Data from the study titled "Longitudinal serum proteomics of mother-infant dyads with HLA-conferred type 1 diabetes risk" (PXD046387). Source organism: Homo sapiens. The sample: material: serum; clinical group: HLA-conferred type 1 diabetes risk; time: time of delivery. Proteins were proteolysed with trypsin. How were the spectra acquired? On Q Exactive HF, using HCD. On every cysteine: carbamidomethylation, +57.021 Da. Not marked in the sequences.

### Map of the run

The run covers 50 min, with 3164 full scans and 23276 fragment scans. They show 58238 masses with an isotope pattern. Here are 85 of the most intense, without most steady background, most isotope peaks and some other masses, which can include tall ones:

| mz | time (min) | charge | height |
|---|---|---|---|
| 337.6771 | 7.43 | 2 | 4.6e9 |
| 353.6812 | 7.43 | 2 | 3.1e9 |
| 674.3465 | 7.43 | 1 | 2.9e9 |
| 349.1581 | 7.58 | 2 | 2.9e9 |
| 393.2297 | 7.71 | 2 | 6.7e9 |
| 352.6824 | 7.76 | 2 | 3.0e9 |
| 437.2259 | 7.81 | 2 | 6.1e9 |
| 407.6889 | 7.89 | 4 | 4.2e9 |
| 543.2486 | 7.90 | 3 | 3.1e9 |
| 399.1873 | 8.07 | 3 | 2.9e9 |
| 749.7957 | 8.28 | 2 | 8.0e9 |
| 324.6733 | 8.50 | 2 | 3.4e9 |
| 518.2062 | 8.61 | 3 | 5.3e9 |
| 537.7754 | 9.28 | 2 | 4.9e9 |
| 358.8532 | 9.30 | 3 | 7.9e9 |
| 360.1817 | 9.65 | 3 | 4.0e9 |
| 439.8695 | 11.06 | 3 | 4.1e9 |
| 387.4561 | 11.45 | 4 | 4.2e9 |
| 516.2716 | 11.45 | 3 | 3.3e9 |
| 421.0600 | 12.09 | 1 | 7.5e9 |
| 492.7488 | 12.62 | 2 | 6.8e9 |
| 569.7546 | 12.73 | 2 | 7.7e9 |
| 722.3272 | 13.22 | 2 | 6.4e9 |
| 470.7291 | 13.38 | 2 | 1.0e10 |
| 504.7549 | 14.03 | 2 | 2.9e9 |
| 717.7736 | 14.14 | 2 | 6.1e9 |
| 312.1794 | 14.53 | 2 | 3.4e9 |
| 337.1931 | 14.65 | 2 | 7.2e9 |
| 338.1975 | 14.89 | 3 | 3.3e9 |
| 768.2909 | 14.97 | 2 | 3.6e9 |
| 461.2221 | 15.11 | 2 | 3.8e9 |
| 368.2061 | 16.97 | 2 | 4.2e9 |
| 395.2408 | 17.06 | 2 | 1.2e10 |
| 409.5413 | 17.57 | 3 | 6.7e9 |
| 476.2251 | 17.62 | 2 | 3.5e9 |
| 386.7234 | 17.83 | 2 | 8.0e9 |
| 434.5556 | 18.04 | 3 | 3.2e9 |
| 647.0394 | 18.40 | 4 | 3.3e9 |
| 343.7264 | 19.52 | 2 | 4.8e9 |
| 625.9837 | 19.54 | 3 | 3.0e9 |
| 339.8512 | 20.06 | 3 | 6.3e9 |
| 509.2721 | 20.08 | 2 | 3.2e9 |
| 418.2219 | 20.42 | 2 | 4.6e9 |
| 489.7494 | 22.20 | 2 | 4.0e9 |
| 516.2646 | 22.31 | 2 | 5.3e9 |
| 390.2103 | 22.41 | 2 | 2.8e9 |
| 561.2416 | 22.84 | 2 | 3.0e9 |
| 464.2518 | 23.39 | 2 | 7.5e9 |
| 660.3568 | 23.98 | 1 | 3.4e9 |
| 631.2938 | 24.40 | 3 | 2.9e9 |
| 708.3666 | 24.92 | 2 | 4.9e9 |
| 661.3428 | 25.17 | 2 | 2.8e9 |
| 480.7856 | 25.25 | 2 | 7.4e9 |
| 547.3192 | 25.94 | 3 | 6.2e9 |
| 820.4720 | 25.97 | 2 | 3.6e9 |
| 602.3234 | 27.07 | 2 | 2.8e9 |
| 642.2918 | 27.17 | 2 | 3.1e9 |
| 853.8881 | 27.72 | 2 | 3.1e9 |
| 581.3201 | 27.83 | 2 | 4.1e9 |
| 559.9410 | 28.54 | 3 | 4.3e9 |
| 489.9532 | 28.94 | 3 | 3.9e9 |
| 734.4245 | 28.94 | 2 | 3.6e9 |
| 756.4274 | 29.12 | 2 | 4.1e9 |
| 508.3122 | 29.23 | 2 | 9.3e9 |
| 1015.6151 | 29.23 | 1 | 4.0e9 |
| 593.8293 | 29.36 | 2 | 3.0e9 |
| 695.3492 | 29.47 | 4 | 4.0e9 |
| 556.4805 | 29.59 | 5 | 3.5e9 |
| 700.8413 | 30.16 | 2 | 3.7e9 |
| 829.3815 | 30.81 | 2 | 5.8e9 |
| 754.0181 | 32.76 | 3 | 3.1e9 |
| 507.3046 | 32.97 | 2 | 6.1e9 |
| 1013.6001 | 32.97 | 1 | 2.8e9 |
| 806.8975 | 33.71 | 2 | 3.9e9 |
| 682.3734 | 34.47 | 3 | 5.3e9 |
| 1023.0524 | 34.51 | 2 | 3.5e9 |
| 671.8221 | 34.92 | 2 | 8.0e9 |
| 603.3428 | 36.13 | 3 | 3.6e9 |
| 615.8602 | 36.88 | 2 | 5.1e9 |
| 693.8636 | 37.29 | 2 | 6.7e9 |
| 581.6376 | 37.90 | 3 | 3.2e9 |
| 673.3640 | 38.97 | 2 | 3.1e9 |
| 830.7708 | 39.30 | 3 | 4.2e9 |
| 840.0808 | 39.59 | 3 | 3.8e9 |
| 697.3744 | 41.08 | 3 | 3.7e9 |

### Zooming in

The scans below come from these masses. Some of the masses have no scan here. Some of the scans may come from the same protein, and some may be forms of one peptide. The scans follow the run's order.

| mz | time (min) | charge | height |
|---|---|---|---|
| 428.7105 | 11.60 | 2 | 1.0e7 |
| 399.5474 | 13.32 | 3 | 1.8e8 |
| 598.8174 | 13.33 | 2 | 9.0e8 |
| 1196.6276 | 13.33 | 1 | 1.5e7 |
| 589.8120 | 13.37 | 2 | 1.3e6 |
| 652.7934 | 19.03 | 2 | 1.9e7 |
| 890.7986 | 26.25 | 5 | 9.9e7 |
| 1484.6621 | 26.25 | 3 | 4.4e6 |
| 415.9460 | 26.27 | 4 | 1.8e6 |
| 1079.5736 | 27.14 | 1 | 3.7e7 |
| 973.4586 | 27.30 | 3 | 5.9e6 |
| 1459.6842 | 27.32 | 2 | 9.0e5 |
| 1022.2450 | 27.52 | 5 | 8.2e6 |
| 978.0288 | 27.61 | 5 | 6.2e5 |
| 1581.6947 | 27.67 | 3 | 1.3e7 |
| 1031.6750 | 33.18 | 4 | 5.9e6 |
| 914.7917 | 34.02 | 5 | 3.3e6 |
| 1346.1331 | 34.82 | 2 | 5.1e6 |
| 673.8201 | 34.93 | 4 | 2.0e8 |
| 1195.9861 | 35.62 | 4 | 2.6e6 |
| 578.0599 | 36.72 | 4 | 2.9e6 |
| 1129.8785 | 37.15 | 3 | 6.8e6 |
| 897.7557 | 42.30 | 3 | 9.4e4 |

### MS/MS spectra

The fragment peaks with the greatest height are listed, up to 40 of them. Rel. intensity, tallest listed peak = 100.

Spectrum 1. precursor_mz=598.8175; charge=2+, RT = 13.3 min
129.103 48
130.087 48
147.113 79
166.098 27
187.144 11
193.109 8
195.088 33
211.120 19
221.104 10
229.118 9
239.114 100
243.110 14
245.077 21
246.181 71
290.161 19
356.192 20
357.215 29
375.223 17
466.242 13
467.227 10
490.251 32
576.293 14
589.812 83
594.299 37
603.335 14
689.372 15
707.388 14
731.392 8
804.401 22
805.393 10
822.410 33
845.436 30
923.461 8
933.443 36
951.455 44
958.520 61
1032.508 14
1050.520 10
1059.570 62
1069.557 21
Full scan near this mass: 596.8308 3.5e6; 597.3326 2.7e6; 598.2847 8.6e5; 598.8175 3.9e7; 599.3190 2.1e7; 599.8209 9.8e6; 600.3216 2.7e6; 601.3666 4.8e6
Proposed peptides:
1. HTLNQIDEVK | 99%
Protein: Alpha-2-HS-glycoprotein (AHSG, P02765)
Assigned peaks:
- 129.10: y1-H2O
- 130.09: y1-NH3
- 147.11: y1
- 211.12: a2
- 221.10: b2-H2O
- 229.12: internal-ID
- 239.11: b2
- 243.11: internal-NQ
- 245.08: internal-DE
- 246.18: y2
- 356.19: internal-LNQ
- 357.22: y3-H2O
- 375.22: y3
- 466.24: b4
- 467.23: b8-H2O++
- 490.25: y4
- 576.29: b5-H2O
- 589.81: precursor-H2O++
- 594.30: b5
- 603.34: y5
- 689.37: b6-H2O
- 707.39: b6
- 731.39: y6
- 804.40: b7-H2O
- 822.41: b7
- 845.44: y7
- 923.46: a8
- 933.44: b8-H2O
- 951.46: b8
- 958.52: y8
- 1032.51: b9-H2O
- 1050.52: b9
- 1059.57: y9

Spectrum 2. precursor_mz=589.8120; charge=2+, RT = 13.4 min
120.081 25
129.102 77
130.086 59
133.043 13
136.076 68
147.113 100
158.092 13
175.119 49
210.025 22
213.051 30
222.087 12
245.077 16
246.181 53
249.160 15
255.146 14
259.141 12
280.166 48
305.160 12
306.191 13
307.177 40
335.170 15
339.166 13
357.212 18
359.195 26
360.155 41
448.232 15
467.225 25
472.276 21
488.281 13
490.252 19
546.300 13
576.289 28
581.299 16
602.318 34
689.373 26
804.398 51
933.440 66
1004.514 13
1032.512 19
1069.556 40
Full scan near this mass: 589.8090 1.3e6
Relative to scan 1, this peptide measures about 18.01 Da lighter. Recurring here: scan 1's y1, y2 and y4. Moved by the same mass: scan 1's b4 to 448.23, b5 to 576.29, b6 to 689.37, b7 to 804.40, b8 to 933.44.
Proposed peptides:
1. HT[Dehydrated]LNQIDEVK | 80%
2. none of these | 20%
Protein: Alpha-2-HS-glycoprotein (AHSG, P02765), if the peptide is right
Assigned peaks:
- 129.10: y1-H2O
- 130.09: y1-NH3
- 147.11: y1
- 245.08: internal-DE
- 246.18: y2
- 306.19: a3
- 357.21: y3-H2O
- 448.23: b4
- 467.23: b8++
- 490.25: y4
- 576.29: b5
- 581.30: precursor-NH3++
- 689.37: b6
- 804.40: b7
- 933.44: b8
- 1004.51: a9
- 1032.51: b9

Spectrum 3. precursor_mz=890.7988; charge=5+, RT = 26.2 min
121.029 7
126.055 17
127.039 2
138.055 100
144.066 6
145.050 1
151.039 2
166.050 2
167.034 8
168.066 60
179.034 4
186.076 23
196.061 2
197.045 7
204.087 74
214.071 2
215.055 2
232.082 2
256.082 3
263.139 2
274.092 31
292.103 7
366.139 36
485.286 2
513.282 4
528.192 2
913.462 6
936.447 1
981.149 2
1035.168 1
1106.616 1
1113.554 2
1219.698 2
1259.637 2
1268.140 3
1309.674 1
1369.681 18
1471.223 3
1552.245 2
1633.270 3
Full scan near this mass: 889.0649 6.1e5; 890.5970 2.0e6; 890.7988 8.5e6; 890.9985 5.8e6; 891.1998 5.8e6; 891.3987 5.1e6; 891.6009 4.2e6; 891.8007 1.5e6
Proposed peptides:
1. VYIHPFHLVIHN[Glycan:HexNAc4Hex5NeuAc1]ESTCEQLAK with an M+1 precursor | 90%
Protein: Angiotensinogen (AGT, P01019)
Assigned peaks:
- 138.06: HexNAc fragment oxonium
- 144.07: HexNAc fragment oxonium
- 168.07: HexNAc-2H2O oxonium
- 186.08: HexNAc-H2O oxonium
- 204.09: HexNAc oxonium
- 263.14: b2
- 274.09: NeuAc-H2O oxonium
- 292.10: NeuAc oxonium
- 366.14: HexHexNAc oxonium
- 485.29: a4
- 513.28: b4
- 528.19: Hex2HexNAc oxonium
- 913.46: Y1+++
- 936.45: y8
- 981.15: Y2+++
- 1035.17: Y3+++
- 1106.62: b9
- 1219.70: b10
- 1268.14: Y0++
- 1369.68: Y1++
- 1471.22: Y2++
- 1552.25: Y3++
- 1633.27: Y4++

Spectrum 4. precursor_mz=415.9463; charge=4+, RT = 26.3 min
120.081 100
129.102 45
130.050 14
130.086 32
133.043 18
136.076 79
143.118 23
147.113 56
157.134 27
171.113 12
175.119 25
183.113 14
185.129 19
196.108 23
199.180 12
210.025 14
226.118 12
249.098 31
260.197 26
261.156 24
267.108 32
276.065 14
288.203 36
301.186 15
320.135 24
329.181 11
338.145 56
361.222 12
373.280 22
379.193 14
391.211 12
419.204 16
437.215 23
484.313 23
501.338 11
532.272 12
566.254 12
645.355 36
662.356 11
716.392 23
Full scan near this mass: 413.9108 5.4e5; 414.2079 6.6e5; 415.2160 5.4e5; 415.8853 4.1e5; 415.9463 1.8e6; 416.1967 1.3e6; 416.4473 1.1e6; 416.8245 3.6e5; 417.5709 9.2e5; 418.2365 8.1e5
Proposed peptides:
1. EHAVEGDCDFQLLK | 99%
Protein: Alpha-2-HS-glycoprotein (AHSG, P02765)
Assigned peaks:
- 120.08: Imm-F
- 129.10: y1-H2O
- 130.09: y1-NH3
- 133.04: Imm-C(cam)
- 143.12: internal-AV-CO
- 147.11: y1
- 171.11: internal-AV
- 249.10: b2-H2O
- 260.20: y2
- 267.11: b2
- 276.07: internal-DC
- 320.14: b3-H2O
- 338.15: b3
- 373.28: y3
- 419.20: b4-H2O
- 437.22: b4
- 484.31: y4-NH3
- 501.34: y4
- 566.25: b5

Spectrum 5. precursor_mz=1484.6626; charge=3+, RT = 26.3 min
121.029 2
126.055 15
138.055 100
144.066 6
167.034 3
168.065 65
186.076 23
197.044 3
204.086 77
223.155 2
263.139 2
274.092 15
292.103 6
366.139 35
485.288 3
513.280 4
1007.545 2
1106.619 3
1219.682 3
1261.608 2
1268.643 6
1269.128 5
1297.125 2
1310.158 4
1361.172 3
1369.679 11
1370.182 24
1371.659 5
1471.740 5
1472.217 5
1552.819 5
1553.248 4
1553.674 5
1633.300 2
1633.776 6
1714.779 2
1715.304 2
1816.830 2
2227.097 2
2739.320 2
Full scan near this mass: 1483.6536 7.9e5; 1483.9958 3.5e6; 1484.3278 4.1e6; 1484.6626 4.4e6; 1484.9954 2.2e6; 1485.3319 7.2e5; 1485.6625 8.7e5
Proposed peptides:
1. VYIHPFHLVIHNESTCEQLAK, glycosylated (about 1915 Da of glycan, composition uncertain), taking the precursor as the M+2 isotope peak | 90%
Protein: Angiotensinogen (AGT, P01019)
Assigned peaks:
- 138.06: HexNAc fragment oxonium
- 144.07: HexNAc fragment oxonium
- 168.07: HexNAc-2H2O oxonium
- 186.08: HexNAc-H2O oxonium
- 204.09: HexNAc oxonium
- 263.14: b2
- 366.14: HexHexNAc oxonium
- 485.29: a4
- 513.28: b4
- 1007.55: b8
- 1106.62: b9
- 1219.68: b10
- 1369.68: Y1++
- 1370.18: Y1++ isotope
- 1633.30: Y4++

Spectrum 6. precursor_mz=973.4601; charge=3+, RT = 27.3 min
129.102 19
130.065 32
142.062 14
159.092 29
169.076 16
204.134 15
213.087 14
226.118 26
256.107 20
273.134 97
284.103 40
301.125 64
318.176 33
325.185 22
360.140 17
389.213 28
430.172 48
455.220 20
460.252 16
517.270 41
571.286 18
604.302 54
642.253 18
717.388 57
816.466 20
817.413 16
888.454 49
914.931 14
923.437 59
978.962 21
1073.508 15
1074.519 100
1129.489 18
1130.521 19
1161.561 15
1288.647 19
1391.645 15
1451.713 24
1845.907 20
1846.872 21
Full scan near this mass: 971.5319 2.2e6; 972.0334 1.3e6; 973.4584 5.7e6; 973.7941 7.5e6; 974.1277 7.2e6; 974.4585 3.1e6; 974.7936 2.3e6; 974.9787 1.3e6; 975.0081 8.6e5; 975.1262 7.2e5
Proposed peptides:
1. NWETEITAQPDGGKTENCAVLSGAANGK | 99%
Protein: Tetranectin (CLEC3B, P05452)
Assigned peaks:
- 129.10: y1-H2O
- 159.09: Imm-W
- 204.13: y2
- 213.09: internal-PD
- 226.12: internal-QP
- 273.13: a2
- 284.10: b2-NH3
- 301.13: b2
- 318.18: y3
- 360.14: internal-ETE
- 389.21: y4
- 430.17: b3
- 455.22: internal-PDGGK
- 460.25: y5
- 517.27: y6
- 604.30: y7
- 642.25: b5-H2O
- 717.39: y8
- 816.47: y9
- 817.41: y17++
- 914.93: y19-NH3++
- 923.44: y19++
- 978.96: y20-NH3++
- 1161.56: y12
- 1391.65: y14

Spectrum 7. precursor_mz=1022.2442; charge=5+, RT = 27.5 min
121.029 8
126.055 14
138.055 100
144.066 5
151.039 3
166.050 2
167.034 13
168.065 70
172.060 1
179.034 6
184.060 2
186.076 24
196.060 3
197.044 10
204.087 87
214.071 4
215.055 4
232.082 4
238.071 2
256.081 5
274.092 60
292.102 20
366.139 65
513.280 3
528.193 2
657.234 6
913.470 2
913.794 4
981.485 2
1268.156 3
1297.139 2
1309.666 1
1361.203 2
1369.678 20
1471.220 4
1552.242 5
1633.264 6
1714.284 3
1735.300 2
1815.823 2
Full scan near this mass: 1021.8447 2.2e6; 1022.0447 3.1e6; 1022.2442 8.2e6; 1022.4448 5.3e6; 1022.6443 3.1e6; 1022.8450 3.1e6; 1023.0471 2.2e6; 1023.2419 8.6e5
Proposed peptides: none found

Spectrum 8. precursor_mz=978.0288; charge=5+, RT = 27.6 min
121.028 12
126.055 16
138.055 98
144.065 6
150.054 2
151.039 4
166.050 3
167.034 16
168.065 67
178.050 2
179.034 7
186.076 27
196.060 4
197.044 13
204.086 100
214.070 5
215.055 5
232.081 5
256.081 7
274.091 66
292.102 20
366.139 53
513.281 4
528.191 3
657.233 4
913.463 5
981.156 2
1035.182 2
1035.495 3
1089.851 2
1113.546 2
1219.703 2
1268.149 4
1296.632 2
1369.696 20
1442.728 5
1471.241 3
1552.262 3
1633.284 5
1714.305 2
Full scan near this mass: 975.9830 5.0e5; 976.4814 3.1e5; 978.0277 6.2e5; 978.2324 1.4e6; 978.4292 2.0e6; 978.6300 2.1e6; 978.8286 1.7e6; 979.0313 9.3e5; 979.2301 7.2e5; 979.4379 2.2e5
Proposed peptides: unassigned

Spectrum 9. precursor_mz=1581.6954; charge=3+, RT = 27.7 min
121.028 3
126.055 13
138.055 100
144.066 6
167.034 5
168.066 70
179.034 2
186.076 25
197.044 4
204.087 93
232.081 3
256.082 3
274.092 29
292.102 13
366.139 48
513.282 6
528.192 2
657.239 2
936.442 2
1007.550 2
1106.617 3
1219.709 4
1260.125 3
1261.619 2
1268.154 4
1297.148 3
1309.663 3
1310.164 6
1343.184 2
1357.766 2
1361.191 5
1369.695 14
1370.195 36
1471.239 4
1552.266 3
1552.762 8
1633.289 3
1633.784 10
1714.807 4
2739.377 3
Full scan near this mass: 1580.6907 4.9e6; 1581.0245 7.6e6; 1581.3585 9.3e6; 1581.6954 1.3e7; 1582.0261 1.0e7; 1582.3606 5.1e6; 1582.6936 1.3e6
Proposed peptides:
1. VYIHPFHLVIHNESTCEQLAK with an N-glycan of about 2206 Da, composition not settled, taking the precursor as the M+2 isotope peak | 90%
Protein: Angiotensinogen (AGT, P01019)
Assigned peaks:
- 138.06: HexNAc fragment oxonium
- 144.07: HexNAc fragment oxonium
- 168.07: HexNAc-2H2O oxonium
- 186.08: HexNAc-H2O oxonium
- 204.09: HexNAc oxonium
- 274.09: NeuAc-H2O oxonium
- 292.10: NeuAc oxonium
- 366.14: HexHexNAc oxonium
- 513.28: b4
- 528.19: Hex2HexNAc oxonium
- 657.24: HexHexNAcNeuAc oxonium
- 936.44: y8
- 1007.55: b8
- 1106.62: b9
- 1219.71: b10
- 1268.15: Y0++
- 1369.70: Y1++
- 1370.20: Y1++ isotope
- 1471.24: Y2++
- 1552.27: Y3++
- 1552.76: Y3++ isotope
- 1633.29: Y4++
- 1633.78: Y4++ isotope

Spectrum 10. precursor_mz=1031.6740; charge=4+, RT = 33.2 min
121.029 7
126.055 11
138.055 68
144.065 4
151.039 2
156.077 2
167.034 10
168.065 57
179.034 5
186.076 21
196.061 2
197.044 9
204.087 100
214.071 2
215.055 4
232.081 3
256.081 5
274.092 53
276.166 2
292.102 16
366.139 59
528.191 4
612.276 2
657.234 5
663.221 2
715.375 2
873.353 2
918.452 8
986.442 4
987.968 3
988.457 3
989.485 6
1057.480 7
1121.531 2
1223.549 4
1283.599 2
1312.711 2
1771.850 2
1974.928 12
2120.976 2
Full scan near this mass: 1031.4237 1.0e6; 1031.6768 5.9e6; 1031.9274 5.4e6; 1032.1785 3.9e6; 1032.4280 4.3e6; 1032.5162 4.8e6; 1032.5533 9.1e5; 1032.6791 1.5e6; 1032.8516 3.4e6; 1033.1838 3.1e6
Proposed peptides:
1. VCQDCPLLAPLN[Glycan:HexNAc4Hex5Fuc1NeuAc2]DTR with an M+1 precursor | 90%
Protein: Alpha-2-HS-glycoprotein (AHSG, P02765)
Assigned peaks:
- 138.06: HexNAc fragment oxonium
- 144.07: HexNAc fragment oxonium
- 168.07: HexNAc-2H2O oxonium
- 186.08: HexNAc-H2O oxonium
- 204.09: HexNAc oxonium
- 274.09: NeuAc-H2O oxonium
- 276.17: y2
- 292.10: NeuAc oxonium
- 366.14: HexHexNAc oxonium
- 528.19: Hex2HexNAc oxonium
- 657.23: HexHexNAcNeuAc oxonium
- 663.22: b5
- 715.38: y6
- 873.35: b7
- 986.44: b8
- 987.97: Y1++
- 1057.48: b9
- 1771.85: Y0
- 1974.93: Y1
- 2120.98: Y1+Fuc

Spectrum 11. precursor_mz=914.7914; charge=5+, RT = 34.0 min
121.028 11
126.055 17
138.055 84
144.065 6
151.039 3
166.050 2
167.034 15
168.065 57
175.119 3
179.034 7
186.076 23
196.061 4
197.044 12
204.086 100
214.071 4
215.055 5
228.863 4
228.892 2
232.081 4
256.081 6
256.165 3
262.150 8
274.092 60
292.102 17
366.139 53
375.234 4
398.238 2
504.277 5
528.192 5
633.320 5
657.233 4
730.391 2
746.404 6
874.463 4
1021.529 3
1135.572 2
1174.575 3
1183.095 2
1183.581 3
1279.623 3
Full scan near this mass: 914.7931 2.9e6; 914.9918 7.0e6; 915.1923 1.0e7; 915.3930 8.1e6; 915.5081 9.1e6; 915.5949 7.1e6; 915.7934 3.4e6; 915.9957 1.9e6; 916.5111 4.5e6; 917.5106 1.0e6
Proposed peptides: no reliable match

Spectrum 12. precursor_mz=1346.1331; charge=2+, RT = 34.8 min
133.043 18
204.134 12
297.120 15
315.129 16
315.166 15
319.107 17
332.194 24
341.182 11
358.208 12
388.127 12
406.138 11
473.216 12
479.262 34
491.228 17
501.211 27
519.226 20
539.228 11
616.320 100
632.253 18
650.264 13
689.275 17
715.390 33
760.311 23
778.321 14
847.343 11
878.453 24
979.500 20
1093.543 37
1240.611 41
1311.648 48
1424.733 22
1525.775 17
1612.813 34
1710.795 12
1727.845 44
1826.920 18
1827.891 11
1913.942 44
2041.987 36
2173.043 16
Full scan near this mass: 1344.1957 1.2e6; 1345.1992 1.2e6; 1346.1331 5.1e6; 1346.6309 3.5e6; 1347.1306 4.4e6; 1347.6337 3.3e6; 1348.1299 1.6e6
Proposed peptides:
1. TGCSLMGASVDSTLAFNTYVHFQGK | 99%
Protein: Angiotensinogen (AGT, P01019)
Assigned peaks:
- 133.04: Imm-C(cam)
- 204.13: y2
- 315.17: y3-NH3
- 319.11: b3
- 332.19: y3
- 388.13: b4-H2O
- 406.14: b4
- 479.26: y4
- 491.23: a5
- 501.21: b5-H2O
- 519.23: b5
- 616.32: y5
- 632.25: b6-H2O
- 650.26: b6
- 689.28: b7-H2O
- 715.39: y6
- 760.31: b8-H2O
- 778.32: b8
- 847.34: b9-H2O
- 878.45: y7
- 979.50: y8
- 1093.54: y9
- 1240.61: y10
- 1311.65: y11
- 1424.73: y12
- 1525.78: y13
- 1612.81: y14
- 1727.85: y15
- 1826.92: y16
- 1913.94: y17
- 2041.99: y19
- 2173.04: y20

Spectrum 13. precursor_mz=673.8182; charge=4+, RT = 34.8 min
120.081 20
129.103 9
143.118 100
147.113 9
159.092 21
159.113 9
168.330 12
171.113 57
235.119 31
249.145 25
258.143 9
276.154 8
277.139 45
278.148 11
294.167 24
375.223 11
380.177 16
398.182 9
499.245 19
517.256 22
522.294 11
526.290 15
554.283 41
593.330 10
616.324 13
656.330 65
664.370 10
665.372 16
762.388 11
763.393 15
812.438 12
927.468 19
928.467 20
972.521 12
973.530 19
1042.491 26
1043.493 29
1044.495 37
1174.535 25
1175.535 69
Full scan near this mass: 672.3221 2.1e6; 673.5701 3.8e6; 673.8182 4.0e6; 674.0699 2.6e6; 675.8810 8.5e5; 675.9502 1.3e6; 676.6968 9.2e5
Proposed peptides:
1. TGCSLMGASVDSTLAFNTYVHFQGK with an M+1 precursor | 60%
2. none of these | 40%
Protein: Angiotensinogen (AGT, P01019), if the peptide is right
Assigned peaks:
- 120.08: Imm-F
- 129.10: y1-H2O
- 147.11: y1
- 616.32: y5
- 656.33: y11++
- 763.39: y13++

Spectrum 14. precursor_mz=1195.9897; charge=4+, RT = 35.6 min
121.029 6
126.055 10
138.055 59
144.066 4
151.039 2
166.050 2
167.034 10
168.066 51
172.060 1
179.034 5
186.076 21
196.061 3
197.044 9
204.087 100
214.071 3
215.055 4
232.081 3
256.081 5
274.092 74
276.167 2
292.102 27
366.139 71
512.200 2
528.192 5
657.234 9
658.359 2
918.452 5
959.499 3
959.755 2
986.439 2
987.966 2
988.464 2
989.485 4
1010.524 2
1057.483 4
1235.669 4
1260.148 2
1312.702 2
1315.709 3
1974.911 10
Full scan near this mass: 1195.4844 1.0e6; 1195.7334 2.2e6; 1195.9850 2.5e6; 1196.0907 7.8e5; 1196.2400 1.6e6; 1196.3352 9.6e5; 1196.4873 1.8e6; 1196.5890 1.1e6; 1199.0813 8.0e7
Proposed peptides: unassigned

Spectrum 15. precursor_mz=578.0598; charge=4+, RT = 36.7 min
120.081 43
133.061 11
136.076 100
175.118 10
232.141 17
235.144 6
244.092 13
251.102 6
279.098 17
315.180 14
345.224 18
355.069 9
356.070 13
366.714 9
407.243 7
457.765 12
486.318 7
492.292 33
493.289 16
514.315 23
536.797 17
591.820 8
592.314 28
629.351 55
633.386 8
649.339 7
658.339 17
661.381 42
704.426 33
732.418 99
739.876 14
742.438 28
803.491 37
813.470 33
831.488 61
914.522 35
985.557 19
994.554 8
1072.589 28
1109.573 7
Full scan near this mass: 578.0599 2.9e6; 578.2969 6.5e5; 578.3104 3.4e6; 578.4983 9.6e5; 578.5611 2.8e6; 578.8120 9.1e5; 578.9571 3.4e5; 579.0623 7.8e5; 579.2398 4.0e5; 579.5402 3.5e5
Proposed peptides:
1. RPFLFAVYDQSATALHFLGR | 99%
Protein: Angiotensinogen (AGT, P01019)
Assigned peaks:
- 120.08: Imm-F
- 136.08: Imm-Y
- 175.12: y1
- 232.14: y2
- 244.09: internal-DQ
- 251.10: internal-YD-CO
- 279.10: internal-YD
- 315.18: y5++
- 345.22: y3
- 366.71: b6++
- 407.24: y7++
- 457.77: y8++
- 486.32: a4
- 492.29: y4
- 493.29: y9++
- 514.32: b4
- 536.80: y10++
- 591.82: y11-H2O++
- 592.31: y11-NH3++
- 629.35: y5
- 633.39: a5
- 649.34: y12-H2O++
- 658.34: y12++
- 661.38: b5
- 704.43: a6
- 732.42: b6
- 739.88: y13++
- 742.44: y6
- 803.49: a7
- 813.47: y7
- 831.49: b7
- 914.52: y8
- 985.56: y9
- 994.55: b8
- 1072.59: y10
- 1109.57: b9

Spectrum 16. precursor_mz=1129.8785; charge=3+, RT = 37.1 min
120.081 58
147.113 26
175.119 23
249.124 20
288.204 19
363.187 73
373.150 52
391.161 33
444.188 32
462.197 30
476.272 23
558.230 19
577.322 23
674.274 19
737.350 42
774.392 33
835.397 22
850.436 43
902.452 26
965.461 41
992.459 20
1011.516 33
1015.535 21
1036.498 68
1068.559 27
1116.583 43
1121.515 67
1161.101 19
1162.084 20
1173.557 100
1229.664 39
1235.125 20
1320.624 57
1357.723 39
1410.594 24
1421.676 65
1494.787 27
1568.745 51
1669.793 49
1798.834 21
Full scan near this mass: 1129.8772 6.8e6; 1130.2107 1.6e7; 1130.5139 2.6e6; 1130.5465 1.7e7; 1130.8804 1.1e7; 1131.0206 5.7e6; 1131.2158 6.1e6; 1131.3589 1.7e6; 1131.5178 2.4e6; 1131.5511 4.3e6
Proposed peptides:
1. AGFGNQESEFWLGNENLHQLTLQGNWELR | 90%
Protein: Ficolin-3 (FCN3, O75636)
Assigned peaks:
- 120.08: Imm-F
- 175.12: y1
- 288.20: y2
- 558.23: b6-NH3
- 774.39: y6
- 902.45: y7
- 1011.52: y17++
- 1015.54: y8
- 1116.58: y9
- 1161.10: y19++
- 1229.66: y10
- 1357.72: y11
- 1494.79: y12
Looks chimeric with: EFNAETFTFHADICTLSEK (2+), giving y1 147.11, y3 363.19, b3 391.16, b4 462.20, y4 476.27, y5 577.32, y6 737.35, y7 850.44, y8 965.46, y9 1036.50, y10 1173.56, y11 1320.62, b12 1410.59, y12 1421.68, y13 1568.75, y14 1669.79, y15 1798.83

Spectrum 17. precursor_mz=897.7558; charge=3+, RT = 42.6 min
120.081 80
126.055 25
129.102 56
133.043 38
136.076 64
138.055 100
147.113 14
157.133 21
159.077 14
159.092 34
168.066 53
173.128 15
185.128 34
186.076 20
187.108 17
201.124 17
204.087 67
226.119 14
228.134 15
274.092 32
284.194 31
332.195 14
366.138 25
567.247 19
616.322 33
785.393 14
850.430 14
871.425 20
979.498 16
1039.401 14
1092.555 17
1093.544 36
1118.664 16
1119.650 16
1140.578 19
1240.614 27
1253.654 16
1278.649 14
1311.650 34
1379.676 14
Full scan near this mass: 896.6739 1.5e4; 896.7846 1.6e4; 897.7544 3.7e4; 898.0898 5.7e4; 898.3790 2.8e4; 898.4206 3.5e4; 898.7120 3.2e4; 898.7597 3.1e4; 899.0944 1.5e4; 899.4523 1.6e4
Same neutral mass as scan 12, at another charge, but 8 min later. Shared peaks include that scan's y3, y5, y8, y9, y10 and y11.
Proposed peptides:
1. TGCSLMGASVDSTLAFNTYVHFQGK | 90%
Protein: Angiotensinogen (AGT, P01019)
Assigned peaks:
- 120.08: Imm-F
- 129.10: y1-H2O
- 133.04: Imm-C(cam)
- 136.08: Imm-Y
- 147.11: y1
- 159.08: b2
- 187.11: y2-NH3
- 332.20: y3
- 616.32: y5
- 979.50: y8
- 1093.54: y9
- 1240.61: y10
- 1311.65: y11

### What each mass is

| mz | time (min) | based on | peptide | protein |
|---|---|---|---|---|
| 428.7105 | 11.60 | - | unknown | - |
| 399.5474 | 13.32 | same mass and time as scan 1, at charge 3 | HTLNQIDEVK | AHSG |
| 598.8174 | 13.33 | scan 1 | HTLNQIDEVK | AHSG |
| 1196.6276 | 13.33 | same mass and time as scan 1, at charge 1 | HTLNQIDEVK | AHSG |
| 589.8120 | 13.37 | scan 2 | HT[Dehydrated]LNQIDEVK (uncertain) | AHSG, if the peptide is right |
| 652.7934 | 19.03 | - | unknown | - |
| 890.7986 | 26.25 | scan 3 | VYIHPFHLVIHN[Glycan:HexNAc4Hex5NeuAc1]ESTCEQLAK with an M+1 precursor | AGT |
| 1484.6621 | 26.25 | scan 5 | VYIHPFHLVIHNESTCEQLAK carrying about 1915 Da of N-glycan of unsettled composition, taking the precursor as the M+2 isotope peak | AGT |
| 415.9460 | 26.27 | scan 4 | EHAVEGDCDFQLLK | AHSG |
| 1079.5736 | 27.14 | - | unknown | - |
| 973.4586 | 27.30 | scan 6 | NWETEITAQPDGGKTENCAVLSGAANGK | CLEC3B |
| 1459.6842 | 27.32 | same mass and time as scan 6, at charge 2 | NWETEITAQPDGGKTENCAVLSGAANGK | CLEC3B |
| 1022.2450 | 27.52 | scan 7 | unknown | - |
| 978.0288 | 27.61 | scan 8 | unknown | - |
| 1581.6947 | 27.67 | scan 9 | VYIHPFHLVIHNESTCEQLAK, glycosylated (about 2206 Da of glycan, composition uncertain), taking the precursor as the M+2 isotope peak | AGT |
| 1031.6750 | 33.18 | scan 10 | VCQDCPLLAPLN[Glycan:HexNAc4Hex5Fuc1NeuAc2]DTR with an M+1 precursor | AHSG |
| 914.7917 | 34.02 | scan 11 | unknown | - |
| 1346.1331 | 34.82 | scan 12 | TGCSLMGASVDSTLAFNTYVHFQGK | AGT |
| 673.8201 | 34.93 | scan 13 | TGCSLMGASVDSTLAFNTYVHFQGK with an M+1 precursor (uncertain) | AGT, if the peptide is right |
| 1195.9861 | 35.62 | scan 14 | unknown | - |
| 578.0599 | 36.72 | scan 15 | RPFLFAVYDQSATALHFLGR | AGT |
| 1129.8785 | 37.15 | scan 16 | AGFGNQESEFWLGNENLHQLTLQGNWELR | FCN3 |
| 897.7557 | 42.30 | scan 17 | TGCSLMGASVDSTLAFNTYVHFQGK | AGT |

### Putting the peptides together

- Scans 1, 4 and 10: 3 peptides of Alpha-2-HS-glycoprotein (AHSG, P02765). These scans cover residues 58-67, 107-120 and 145-159 of its 367 residues. Scan 2 may belong here too.
- Scans 3, 5, 9, 12, 15 and 17: 3 peptides of Angiotensinogen (AGT, P01019). These scans cover residues 27-47, 254-278 and 449-468 of its 476 residues. Scan 13 may belong here too.